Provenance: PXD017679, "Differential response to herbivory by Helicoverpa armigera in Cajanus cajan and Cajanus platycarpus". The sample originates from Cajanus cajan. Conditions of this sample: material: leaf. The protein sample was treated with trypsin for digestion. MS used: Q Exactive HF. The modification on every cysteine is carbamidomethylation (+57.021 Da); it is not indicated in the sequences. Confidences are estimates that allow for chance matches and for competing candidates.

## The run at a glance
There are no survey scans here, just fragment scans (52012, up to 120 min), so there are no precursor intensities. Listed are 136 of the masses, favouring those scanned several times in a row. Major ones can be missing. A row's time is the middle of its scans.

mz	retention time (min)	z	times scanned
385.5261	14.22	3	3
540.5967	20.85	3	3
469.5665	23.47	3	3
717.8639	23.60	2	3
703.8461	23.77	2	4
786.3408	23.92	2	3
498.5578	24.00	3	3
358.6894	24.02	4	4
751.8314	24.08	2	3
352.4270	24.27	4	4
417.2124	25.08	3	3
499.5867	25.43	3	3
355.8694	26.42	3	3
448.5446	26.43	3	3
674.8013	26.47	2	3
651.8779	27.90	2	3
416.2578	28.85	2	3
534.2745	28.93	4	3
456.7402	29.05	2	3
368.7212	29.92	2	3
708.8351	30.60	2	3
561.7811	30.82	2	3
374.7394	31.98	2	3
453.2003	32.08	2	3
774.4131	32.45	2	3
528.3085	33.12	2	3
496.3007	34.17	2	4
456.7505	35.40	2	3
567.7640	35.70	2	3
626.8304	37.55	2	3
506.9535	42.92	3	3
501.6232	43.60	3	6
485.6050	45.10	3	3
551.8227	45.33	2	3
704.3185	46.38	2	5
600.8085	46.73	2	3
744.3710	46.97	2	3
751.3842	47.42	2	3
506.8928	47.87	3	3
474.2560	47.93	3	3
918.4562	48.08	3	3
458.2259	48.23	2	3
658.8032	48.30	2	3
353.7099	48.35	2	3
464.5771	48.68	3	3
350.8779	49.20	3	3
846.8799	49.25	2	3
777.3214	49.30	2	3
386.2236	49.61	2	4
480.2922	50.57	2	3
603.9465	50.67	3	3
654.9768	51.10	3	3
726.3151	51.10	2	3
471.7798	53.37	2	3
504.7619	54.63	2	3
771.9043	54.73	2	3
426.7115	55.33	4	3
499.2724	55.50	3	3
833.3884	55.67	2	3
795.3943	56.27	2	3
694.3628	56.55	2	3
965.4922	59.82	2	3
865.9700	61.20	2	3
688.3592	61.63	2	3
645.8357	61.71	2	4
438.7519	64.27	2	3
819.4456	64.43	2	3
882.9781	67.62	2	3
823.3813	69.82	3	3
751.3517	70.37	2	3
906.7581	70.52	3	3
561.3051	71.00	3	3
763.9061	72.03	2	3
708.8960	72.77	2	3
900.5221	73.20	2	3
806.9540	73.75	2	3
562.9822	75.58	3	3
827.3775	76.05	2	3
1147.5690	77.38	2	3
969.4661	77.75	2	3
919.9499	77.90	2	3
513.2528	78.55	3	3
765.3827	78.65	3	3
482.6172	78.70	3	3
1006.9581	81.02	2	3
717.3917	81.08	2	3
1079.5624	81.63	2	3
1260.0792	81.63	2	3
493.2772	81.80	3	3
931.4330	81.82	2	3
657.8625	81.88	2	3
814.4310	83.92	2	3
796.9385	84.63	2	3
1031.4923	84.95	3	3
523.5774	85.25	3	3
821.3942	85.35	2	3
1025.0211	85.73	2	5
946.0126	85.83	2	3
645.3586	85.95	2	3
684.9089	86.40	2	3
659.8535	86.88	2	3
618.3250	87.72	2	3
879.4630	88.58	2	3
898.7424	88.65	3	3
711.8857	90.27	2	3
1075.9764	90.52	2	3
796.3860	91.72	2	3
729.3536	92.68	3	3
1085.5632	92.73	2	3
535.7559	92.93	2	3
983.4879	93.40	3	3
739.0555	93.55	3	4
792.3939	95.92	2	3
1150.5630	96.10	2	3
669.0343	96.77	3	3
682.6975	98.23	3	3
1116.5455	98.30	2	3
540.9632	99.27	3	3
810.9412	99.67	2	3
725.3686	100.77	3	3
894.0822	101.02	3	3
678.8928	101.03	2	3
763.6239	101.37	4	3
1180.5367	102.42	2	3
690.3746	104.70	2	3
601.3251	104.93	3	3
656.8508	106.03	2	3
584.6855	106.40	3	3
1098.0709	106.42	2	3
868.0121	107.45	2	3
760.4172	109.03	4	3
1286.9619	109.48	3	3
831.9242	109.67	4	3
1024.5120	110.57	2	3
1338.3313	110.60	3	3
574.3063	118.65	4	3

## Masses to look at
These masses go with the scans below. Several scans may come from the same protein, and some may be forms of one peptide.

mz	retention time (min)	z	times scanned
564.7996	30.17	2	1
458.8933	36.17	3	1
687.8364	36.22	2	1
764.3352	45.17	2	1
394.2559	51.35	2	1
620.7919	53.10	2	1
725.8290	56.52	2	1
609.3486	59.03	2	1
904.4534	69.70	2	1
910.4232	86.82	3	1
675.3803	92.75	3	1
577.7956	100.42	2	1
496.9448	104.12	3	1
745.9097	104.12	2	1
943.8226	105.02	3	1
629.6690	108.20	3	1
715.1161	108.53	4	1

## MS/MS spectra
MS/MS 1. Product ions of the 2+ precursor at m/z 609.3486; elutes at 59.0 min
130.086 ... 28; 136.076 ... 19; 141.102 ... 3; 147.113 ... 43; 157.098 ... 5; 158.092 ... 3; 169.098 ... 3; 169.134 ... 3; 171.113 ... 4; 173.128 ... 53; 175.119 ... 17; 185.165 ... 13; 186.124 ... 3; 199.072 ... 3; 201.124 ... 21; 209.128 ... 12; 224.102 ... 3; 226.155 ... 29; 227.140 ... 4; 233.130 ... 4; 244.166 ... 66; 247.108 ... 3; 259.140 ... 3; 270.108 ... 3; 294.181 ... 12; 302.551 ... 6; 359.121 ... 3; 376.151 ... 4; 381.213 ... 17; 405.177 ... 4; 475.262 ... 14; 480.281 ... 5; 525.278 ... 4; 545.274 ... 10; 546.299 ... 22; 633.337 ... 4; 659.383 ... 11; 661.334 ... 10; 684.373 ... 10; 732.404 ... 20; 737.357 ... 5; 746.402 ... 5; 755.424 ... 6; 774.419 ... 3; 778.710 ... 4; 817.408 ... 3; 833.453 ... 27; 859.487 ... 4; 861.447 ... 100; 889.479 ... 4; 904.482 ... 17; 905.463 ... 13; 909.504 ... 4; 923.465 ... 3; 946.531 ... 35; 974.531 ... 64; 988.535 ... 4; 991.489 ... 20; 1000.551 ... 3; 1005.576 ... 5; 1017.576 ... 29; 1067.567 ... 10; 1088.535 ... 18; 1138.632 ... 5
Sequences that fit:
* TVIFRDELPK - 99%
What each peak is: 147.113: y1 +K, 244.166: y2 +P, 904.482: y7, 1017.576: y8 +I, 201.124: b2 +TV, 732.404: b6, 861.447: b7 +E, 974.531: b8 +L, 130.086: y1-NH3, 227.140: y2-NH3, 1000.551: y8-NH3, 173.128: a2, 833.453: a7, 946.531: a8
Apparently also in the isolation window: KPSGYGFVSFK (2+), giving 226.155: b2, 294.181: y2, 381.213: y3, 480.281: y4, 684.373: y6, 737.357: b7, 923.465: b9, 991.489: y9, 1088.535: y10

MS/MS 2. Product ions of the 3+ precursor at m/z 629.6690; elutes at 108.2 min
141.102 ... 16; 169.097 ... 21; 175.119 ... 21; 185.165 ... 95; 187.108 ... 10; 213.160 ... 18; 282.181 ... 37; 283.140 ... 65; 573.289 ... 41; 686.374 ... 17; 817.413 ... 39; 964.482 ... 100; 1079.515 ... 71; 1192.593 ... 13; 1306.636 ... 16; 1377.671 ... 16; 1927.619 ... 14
Sequences that fit:
* IVSLPANLDFMIFNHR - 99%
What each peak is: 175.119: y1 +R, 573.289: y4 +FNH, 686.374: y5 +I, 817.413: y6 +M, 964.482: y7 +F, 1079.515: y8 +D, 1192.593: y9 +L, 1306.636: y10 +N, 1377.671: y11 +A, 213.160: b2 +IV, 282.181: b3-H2O, 185.165: a2, 141.102: internal PA-CO, 169.097: internal PA, 187.108: internal VS, 283.140: internal PAN

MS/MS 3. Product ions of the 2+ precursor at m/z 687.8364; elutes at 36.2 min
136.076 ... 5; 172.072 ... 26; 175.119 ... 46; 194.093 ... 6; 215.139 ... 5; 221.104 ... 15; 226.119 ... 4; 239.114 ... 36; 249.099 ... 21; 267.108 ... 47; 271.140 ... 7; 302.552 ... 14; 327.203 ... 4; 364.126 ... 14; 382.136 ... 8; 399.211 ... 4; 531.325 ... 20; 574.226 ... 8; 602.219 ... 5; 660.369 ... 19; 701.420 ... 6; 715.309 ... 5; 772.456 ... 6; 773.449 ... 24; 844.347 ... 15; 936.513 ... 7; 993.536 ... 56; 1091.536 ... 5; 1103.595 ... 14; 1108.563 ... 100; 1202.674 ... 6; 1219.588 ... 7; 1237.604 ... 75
Sequences that fit:
* HEDGYLEIKDR - 99%
What each peak is: 175.119: y1 +R, 531.325: y4 +IKD, 660.369: y5 +E, 773.449: y6 +L, 936.513: y7 +Y, 993.536: y8 +G, 1108.563: y9 +D, 1237.604: y10 +E, 267.108: b2 +HE, 382.136: b3 +D, 602.219: b5 +GY, 715.309: b6 +L, 844.347: b7 +E, 1091.536: y9-NH3, 1219.588: y10-H2O, 249.099: b2-H2O, 364.126: b3-H2O, 239.114: a2, 574.226: a5, 136.076: immonium Y

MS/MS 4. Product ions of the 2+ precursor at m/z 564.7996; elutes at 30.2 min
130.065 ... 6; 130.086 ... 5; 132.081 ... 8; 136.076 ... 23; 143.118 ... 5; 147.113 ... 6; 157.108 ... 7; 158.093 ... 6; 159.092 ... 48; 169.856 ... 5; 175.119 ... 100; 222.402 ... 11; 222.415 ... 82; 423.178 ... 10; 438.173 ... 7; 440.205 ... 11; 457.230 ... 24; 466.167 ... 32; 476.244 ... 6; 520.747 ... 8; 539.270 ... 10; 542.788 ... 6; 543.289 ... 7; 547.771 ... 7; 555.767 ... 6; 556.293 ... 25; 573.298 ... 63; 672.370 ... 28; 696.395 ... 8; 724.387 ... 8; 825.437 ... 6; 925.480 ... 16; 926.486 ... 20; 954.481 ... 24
Sequences that fit:
* WNRVPATER - 99%
What each peak is: 175.119: y1 +R, 476.244: y4 +ATE, 573.298: y5 +P, 672.370: y6 +V, 457.230: b3 +WNR, 556.293: b4 +V, 724.387: b6 +PA, 825.437: b7 +T, 954.481: b8 +E, 157.108: y1-H2O, 158.093: y1-NH3, 925.480: y8-NH3, 440.205: b3-NH3, 539.270: b4-NH3, 696.395: a6, 926.486: a8, 159.092: immonium W

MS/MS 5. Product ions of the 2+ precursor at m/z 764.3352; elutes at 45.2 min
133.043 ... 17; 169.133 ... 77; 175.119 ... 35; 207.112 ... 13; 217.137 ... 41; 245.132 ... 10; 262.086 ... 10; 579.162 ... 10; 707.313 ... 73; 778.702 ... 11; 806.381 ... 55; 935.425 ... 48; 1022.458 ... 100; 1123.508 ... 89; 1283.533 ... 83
Sequences that fit:
* LMCTSEVCTAAER - 99%
What each peak is: 175.119: y1 +R, 707.313: y6, 806.381: y7 +V, 935.425: y8 +E, 1022.458: y9 +S, 1123.508: y10 +T, 1283.533: y11 +C, 245.132: b2 +LM, 217.137: a2, 262.086: internal CT, 133.043: immonium C(cam)

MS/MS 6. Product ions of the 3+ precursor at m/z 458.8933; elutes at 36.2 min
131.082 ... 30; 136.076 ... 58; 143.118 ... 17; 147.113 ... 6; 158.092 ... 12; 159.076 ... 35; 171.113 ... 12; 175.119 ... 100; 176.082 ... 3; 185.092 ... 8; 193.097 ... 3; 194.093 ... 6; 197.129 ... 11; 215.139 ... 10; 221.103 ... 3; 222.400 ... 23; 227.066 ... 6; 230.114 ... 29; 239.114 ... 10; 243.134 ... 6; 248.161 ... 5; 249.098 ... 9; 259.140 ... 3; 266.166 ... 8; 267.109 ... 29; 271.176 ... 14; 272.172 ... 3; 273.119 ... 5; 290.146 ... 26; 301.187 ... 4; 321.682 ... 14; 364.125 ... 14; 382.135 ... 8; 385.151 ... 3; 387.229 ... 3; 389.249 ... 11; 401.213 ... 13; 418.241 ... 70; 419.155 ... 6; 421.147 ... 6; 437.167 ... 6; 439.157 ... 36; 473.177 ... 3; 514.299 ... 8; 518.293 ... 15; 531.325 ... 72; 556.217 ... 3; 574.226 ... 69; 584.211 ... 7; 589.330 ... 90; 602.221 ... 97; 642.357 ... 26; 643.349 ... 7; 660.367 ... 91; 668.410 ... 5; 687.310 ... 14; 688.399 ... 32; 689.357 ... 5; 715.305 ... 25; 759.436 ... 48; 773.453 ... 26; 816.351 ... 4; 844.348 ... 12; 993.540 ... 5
Same neutral mass as scan 3, in a different charge state and at about the same time. Recurring here: scan 3's b5, b6, b7, y1, y4, y5, y6 and y8.
Sequences that fit:
* HEDGYLEIKDR - 99%
What each peak is: 175.119: y1 +R, 290.146: y2 +D, 418.241: y3 +K, 531.325: y4 +I, 266.166: y4^2, 660.367: y5 +E, 773.453: y6 +L, 387.229: y6^2, 993.540: y8 +GY, 267.109: b2 +HE, 382.135: b3 +D, 439.157: b4 +G, 602.221: b5 +Y, 715.305: b6 +L, 844.348: b7 +E, 158.092: y1-NH3, 273.119: y2-NH3, 401.213: y3-NH3, 514.299: y4-NH3, 642.357: y5-H2O, 321.682: y5-H2O^2, 249.098: b2-H2O, 364.125: b3-H2O, 421.147: b4-H2O, 584.211: b5-H2O, 239.114: a2, 574.226: a5, 687.310: a6, 816.351: a7, 215.139: internal LE-CO, 243.134: internal LE, 136.076: immonium Y

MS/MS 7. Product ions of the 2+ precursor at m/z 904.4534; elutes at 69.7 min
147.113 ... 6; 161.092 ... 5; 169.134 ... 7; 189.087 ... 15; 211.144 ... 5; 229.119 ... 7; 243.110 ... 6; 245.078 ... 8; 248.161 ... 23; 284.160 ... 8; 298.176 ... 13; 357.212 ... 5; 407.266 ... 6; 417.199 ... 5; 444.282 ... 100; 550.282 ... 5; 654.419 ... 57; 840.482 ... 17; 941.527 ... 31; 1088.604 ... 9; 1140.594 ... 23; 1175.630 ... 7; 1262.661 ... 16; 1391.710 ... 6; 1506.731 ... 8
Sequences that fit:
* STIDESSFTGEPLPVTK - 99%
What each peak is: 147.113: y1 +K, 248.161: y2 +T, 444.282: y4 +PV, 654.419: y6 +PL, 840.482: y8 +GE, 941.527: y9 +T, 1088.604: y10 +F, 1175.630: y11 +S, 1262.661: y12 +S, 1391.710: y13 +E, 1506.731: y14 +D, 189.087: b2 +ST, 417.199: b4 +ID, 284.160: b3-H2O, 161.092: a2, 211.144: internal PL, 229.119: internal ID, 245.078: internal DE, 298.176: internal PVT, 407.266: internal PLPV

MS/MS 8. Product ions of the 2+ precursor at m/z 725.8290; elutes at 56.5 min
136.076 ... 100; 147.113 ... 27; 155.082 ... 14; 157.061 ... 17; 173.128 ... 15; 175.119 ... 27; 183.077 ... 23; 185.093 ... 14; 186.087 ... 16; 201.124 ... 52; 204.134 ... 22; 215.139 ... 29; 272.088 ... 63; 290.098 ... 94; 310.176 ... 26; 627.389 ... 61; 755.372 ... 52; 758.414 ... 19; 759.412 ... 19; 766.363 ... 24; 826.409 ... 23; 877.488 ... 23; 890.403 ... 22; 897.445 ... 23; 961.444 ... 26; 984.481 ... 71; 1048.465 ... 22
Sequences that fit:
* SSDLSAASQM(+15.99)FYK - 99%
What each peak is: 147.113: y1 +K, 310.176: y2 +Y, 890.403: y7, 961.444: y8 +A, 290.098: b3 +SSD, 755.372: y6-CH4SO, 826.409: y7-CH4SO, 897.445: y8-CH4SO, 984.481: y9-CH4SO, 157.061: b2-H2O, 272.088: b3-H2O, 173.128: internal LS-CO, 201.124: internal LS, 136.076: immonium Y

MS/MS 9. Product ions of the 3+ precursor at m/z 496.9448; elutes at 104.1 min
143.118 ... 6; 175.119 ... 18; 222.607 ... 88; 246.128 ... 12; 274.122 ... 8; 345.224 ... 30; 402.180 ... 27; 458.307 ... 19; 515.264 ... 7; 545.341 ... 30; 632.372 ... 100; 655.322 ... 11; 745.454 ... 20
Sequences that fit:
* CLQLASALSSLGIR - 99%
What each peak is: 175.119: y1 +R, 345.224: y3 +GI, 458.307: y4 +L, 545.341: y5 +S, 632.372: y6 +S, 745.454: y7 +L, 274.122: b2 +CL, 402.180: b3 +Q, 515.264: b4 +L, 655.322: b6-H2O, 246.128: a2

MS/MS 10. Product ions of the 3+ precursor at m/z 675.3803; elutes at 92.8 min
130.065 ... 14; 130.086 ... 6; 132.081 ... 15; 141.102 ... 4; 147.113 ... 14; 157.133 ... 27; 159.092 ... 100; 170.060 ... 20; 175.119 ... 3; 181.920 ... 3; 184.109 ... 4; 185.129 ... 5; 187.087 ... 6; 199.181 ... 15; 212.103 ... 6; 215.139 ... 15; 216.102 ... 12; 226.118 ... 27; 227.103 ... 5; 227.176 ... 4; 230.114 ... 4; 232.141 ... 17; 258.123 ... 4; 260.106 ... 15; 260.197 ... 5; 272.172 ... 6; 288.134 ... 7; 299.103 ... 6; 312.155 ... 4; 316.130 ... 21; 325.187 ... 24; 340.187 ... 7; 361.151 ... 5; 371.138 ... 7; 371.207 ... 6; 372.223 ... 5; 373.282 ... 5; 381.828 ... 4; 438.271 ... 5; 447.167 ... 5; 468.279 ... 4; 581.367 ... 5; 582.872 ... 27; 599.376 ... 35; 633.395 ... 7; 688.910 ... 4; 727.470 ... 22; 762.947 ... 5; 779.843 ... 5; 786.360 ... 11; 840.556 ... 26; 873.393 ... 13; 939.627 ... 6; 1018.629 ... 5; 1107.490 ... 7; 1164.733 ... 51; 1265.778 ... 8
Sequences that fit: unidentified

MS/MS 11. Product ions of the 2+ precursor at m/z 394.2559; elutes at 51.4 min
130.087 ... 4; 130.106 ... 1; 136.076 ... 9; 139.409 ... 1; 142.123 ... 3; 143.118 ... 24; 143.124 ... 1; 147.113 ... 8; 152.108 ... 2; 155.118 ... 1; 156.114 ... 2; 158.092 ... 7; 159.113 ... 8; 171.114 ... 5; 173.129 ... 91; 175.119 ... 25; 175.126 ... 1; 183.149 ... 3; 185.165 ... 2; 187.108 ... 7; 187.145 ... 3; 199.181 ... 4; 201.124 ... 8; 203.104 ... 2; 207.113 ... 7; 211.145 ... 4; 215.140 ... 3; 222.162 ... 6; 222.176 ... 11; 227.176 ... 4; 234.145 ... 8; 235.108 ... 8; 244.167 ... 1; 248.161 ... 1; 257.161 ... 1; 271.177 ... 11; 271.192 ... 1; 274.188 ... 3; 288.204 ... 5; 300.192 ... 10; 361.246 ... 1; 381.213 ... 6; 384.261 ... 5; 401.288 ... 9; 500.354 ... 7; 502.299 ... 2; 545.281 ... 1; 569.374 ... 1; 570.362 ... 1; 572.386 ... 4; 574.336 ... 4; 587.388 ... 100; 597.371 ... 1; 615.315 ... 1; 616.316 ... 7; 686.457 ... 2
Sequences that fit:
* TVSVILR - 99%
What each peak is: 175.119: y1 +R, 288.204: y2 +L, 401.288: y3 +I, 500.354: y4 +V, 587.388: y5 +S, 686.457: y6 +V, 201.124: b2 +TV, 158.092: y1-NH3, 271.177: y2-NH3, 384.261: y3-NH3, 569.374: y5-H2O, 570.362: y5-NH3, 173.129: a2, 159.113: internal VS-CO, 187.108: internal VS, 199.181: internal IL-CO, 227.176: internal IL, 300.192: internal SVI

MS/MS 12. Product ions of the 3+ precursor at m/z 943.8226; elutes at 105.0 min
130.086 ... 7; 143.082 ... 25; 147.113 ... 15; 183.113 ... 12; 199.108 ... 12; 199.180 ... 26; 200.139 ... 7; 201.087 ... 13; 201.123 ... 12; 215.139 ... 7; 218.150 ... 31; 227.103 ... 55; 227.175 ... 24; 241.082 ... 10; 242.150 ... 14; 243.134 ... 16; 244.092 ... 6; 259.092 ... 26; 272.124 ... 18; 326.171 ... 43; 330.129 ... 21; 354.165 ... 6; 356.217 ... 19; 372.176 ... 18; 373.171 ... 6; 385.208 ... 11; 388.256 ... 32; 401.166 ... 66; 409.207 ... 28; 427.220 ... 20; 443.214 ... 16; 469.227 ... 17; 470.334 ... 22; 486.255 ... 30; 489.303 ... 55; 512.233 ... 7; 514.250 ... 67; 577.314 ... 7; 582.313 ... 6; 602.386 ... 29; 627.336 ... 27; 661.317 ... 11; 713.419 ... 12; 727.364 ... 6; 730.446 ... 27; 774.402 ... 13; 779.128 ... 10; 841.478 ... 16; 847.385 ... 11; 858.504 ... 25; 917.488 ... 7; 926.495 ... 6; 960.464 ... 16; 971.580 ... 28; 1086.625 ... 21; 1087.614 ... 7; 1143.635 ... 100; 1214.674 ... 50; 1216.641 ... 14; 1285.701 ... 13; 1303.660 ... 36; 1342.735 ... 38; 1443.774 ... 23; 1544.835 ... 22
Sequences that fit: unassigned

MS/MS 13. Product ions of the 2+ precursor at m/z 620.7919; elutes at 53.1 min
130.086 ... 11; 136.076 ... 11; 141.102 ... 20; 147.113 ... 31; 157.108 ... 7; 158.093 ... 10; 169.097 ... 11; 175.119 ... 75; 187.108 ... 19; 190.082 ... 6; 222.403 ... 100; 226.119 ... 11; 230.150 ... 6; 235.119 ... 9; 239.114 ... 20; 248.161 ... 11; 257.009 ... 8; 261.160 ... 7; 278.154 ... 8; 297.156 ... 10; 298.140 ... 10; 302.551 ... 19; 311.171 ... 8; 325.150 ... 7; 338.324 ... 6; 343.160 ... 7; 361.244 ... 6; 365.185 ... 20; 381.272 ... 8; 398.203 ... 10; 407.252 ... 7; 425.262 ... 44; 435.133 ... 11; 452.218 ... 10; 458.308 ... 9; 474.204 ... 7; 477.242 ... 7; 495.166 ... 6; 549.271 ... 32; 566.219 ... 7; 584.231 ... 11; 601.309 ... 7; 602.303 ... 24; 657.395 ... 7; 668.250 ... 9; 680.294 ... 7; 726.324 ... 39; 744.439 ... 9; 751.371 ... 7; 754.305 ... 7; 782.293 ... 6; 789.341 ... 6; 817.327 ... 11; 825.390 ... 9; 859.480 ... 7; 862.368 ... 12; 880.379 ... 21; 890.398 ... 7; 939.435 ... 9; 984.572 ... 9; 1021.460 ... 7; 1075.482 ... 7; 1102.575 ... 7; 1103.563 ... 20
Sequences that fit: unassigned

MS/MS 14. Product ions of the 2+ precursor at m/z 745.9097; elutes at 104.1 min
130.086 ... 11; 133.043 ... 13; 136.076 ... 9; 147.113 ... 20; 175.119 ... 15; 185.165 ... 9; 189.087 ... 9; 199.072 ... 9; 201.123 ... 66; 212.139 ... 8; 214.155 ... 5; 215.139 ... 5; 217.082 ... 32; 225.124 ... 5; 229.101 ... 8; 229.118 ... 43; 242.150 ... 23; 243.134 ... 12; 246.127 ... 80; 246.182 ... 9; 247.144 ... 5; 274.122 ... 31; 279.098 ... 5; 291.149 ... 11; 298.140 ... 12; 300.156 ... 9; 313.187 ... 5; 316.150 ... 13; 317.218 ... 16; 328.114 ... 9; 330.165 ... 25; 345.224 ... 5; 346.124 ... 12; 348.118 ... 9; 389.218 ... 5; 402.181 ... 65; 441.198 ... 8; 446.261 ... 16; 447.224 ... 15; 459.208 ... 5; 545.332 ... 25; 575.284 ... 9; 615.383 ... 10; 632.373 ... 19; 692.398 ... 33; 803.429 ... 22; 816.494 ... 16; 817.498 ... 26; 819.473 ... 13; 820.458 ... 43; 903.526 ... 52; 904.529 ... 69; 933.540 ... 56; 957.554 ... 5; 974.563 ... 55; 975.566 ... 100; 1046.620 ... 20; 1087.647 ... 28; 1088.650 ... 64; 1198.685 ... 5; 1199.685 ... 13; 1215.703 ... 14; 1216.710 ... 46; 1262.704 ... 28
Sequences that fit:
* CLQLASALSSLGIR isolated at M+2 - 90%
What each peak is: 175.119: y1 +R, 345.224: y3 +GI, 632.373: y6 +SSL, 816.494: y8 +AL, 903.526: y9 +S, 974.563: y10 +A, 1087.647: y11 +L, 1215.703: y12 +Q, 274.122: b2 +CL, 402.181: b3 +Q, 1198.685: y12-NH3, 133.043: a1, 246.127: a2, 313.187: internal QLA, 817.498: y8 isotope, 904.529: y9 isotope, 975.566: y10 isotope, 1088.650: y11 isotope, 1199.685: y12-NH3 isotope, 1216.710: y12 isotope

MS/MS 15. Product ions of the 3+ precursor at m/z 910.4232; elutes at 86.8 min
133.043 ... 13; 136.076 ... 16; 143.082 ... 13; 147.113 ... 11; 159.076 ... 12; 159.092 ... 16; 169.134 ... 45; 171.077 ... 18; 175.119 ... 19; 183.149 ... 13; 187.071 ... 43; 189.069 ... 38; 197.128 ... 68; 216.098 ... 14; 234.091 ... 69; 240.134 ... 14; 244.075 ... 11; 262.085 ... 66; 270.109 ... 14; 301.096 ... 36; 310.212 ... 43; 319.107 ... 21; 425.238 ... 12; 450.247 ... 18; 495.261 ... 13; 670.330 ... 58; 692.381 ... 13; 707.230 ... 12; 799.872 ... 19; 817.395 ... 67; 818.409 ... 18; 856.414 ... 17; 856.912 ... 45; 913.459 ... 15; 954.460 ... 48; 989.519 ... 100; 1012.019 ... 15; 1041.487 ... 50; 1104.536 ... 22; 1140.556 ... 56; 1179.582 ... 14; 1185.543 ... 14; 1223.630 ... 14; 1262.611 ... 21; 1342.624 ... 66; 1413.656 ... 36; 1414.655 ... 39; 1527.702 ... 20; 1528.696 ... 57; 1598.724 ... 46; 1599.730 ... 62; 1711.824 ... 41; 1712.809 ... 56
Sequences that fit:
* CTGEGSDPVILANASDVSHFGYFQR isolated at M+2 - 99%
What each peak is: 175.119: y1 +R, 450.247: y3 +FQ, 670.330: y5 +GY, 817.395: y6 +F, 954.460: y7 +H, 1041.487: y8 +S, 1140.556: y9 +V, 1342.624: y11 +SD, 1413.656: y12 +A, 1527.702: y13 +N, 1598.724: y14 +A, 799.872: y14^2, 1711.824: y15 +L, 856.414: y15^2, 262.085: b2 +CT, 319.107: b3 +G, 707.230: b7, 244.075: b2-H2O, 301.096: b3-H2O, 133.043: a1, 234.091: a2, 159.076: internal TG, 169.134: internal PV-CO, 187.071: internal GE, 197.128: internal PV, 310.212: internal PVI, 425.238: internal DPVI, 136.076: immonium Y, 856.912: y15^2 isotope, 1414.655: y12 isotope, 1528.696: y13 isotope, 1599.730: y14 isotope

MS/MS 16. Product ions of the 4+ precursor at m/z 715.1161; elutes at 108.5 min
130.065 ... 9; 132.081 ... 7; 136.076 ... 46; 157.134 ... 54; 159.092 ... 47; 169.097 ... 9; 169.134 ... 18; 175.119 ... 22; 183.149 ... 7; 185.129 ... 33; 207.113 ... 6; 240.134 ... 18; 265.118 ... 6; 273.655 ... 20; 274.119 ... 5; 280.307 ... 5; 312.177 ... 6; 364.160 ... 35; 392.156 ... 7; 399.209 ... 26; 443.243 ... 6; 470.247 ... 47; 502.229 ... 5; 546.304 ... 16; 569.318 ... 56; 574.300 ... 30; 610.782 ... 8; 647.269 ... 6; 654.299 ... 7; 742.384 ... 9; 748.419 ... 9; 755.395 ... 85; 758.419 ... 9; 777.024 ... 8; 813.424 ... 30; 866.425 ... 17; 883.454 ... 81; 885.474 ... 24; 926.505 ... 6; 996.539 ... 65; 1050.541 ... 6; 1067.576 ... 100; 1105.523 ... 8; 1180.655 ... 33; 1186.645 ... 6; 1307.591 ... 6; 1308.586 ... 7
Sequences that fit:
* LAPEHPLPAAYEDSWLALQWVASHR - 99%
What each peak is: 175.119: y1 +R, 312.177: y2 +H, 399.209: y3 +S, 470.247: y4 +A, 569.318: y5 +V, 755.395: y6 +W, 883.454: y7 +Q, 996.539: y8 +L, 1067.576: y9 +A, 1180.655: y10 +L, 185.129: b2 +LA, 758.419: b7, 926.505: b9 +PA, 866.425: y7-NH3, 1050.541: y9-NH3, 157.134: a2, 169.097: internal AP, 240.134: internal PAA, 274.119: internal SW, 364.160: internal PEH, 502.229: internal DSWL, 574.300: internal PEHPL, 647.269: internal PAAYED, 136.076: immonium Y, 159.092: immonium W

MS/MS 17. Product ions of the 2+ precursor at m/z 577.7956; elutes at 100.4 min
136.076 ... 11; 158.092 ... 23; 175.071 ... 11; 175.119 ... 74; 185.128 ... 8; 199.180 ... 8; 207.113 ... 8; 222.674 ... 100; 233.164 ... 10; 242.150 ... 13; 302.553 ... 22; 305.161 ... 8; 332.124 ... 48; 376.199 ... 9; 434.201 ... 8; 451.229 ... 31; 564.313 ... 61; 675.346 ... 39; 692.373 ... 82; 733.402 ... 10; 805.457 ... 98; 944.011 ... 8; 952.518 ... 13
Sequences that fit:
* DSFLQIFER - 99%
What each peak is: 175.119: y1 +R, 451.229: y3 +FE, 564.313: y4 +I, 692.373: y5 +Q, 805.457: y6 +L, 952.518: y7 +F, 158.092: y1-NH3, 434.201: y3-NH3, 675.346: y5-NH3, 332.124: b3-H2O, 175.071: a2, 242.150: internal LQ

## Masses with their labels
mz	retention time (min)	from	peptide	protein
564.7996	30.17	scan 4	WNRVPATER	2-succinylbenzoate--CoA ligase (A0A151TX17)
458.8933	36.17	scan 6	HEDGYLEIKDR	2-succinylbenzoate--CoA ligase (A0A151TX17)
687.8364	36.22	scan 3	HEDGYLEIKDR	2-succinylbenzoate--CoA ligase (A0A151TX17)
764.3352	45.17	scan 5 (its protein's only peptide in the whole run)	LMCTSEVCTAAER	Endoplasmic reticulum transmembrane protein (A0A151RDY5) (rests on one peptide)
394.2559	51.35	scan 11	TVSVILR	2-succinylbenzoate--CoA ligase (A0A151TX17)
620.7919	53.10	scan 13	not assigned	-
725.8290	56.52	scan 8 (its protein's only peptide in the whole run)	SSDLSAASQM(+15.99)FYK	VAMP-like protein YKT61 (A0A151SXL1) (rests on one peptide)
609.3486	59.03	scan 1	TVIFRDELPK	2-succinylbenzoate--CoA ligase (A0A151TX17)
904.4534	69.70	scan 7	STIDESSFTGEPLPVTK	Copper-transporting ATPase PAA1 (A0A151T291)
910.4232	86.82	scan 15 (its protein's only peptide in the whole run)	CTGEGSDPVILANASDVSHFGYFQR isolated at M+2	VAMP-like protein YKT61 (A0A151SXL1) (rests on one peptide)
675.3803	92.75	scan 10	not assigned	-
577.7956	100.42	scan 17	DSFLQIFER	Copper-transporting ATPase PAA1 (A0A151T291)
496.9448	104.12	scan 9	CLQLASALSSLGIR	a variant or close relative of 2-succinylbenzoate--CoA ligase (A0A151TX17)
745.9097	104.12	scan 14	CLQLASALSSLGIR isolated at M+2	a variant or close relative of 2-succinylbenzoate--CoA ligase (A0A151TX17)
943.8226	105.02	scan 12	not assigned	-
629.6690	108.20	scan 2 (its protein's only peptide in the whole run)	IVSLPANLDFMIFNHR	Membrane magnesium transporter isogeny (A0A151S313) (rests on one peptide)
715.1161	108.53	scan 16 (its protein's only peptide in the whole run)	LAPEHPLPAAYEDSWLALQWVASHR	Gibberellin receptor GID1L1 (A0A151S7X8) (rests on one peptide)

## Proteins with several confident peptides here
- Scans 1, 3, 4, 6, 9, 11 and 14: 5 peptides of 2-succinylbenzoate--CoA ligase (KK1_010841, A0A151TX17) or of its close relatives.
- Scans 7 and 17: 2 peptides of Copper-transporting ATPase PAA1 (KK1_023572, A0A151T291). These scans cover residues 211-219 and 416-432 of its 1170 residues.
- Scans 8 and 15: 2 peptides of VAMP-like protein YKT61 (KK1_015005, A0A151SXL1). These scans cover residues 11-35 and 140-152 of its 164 residues.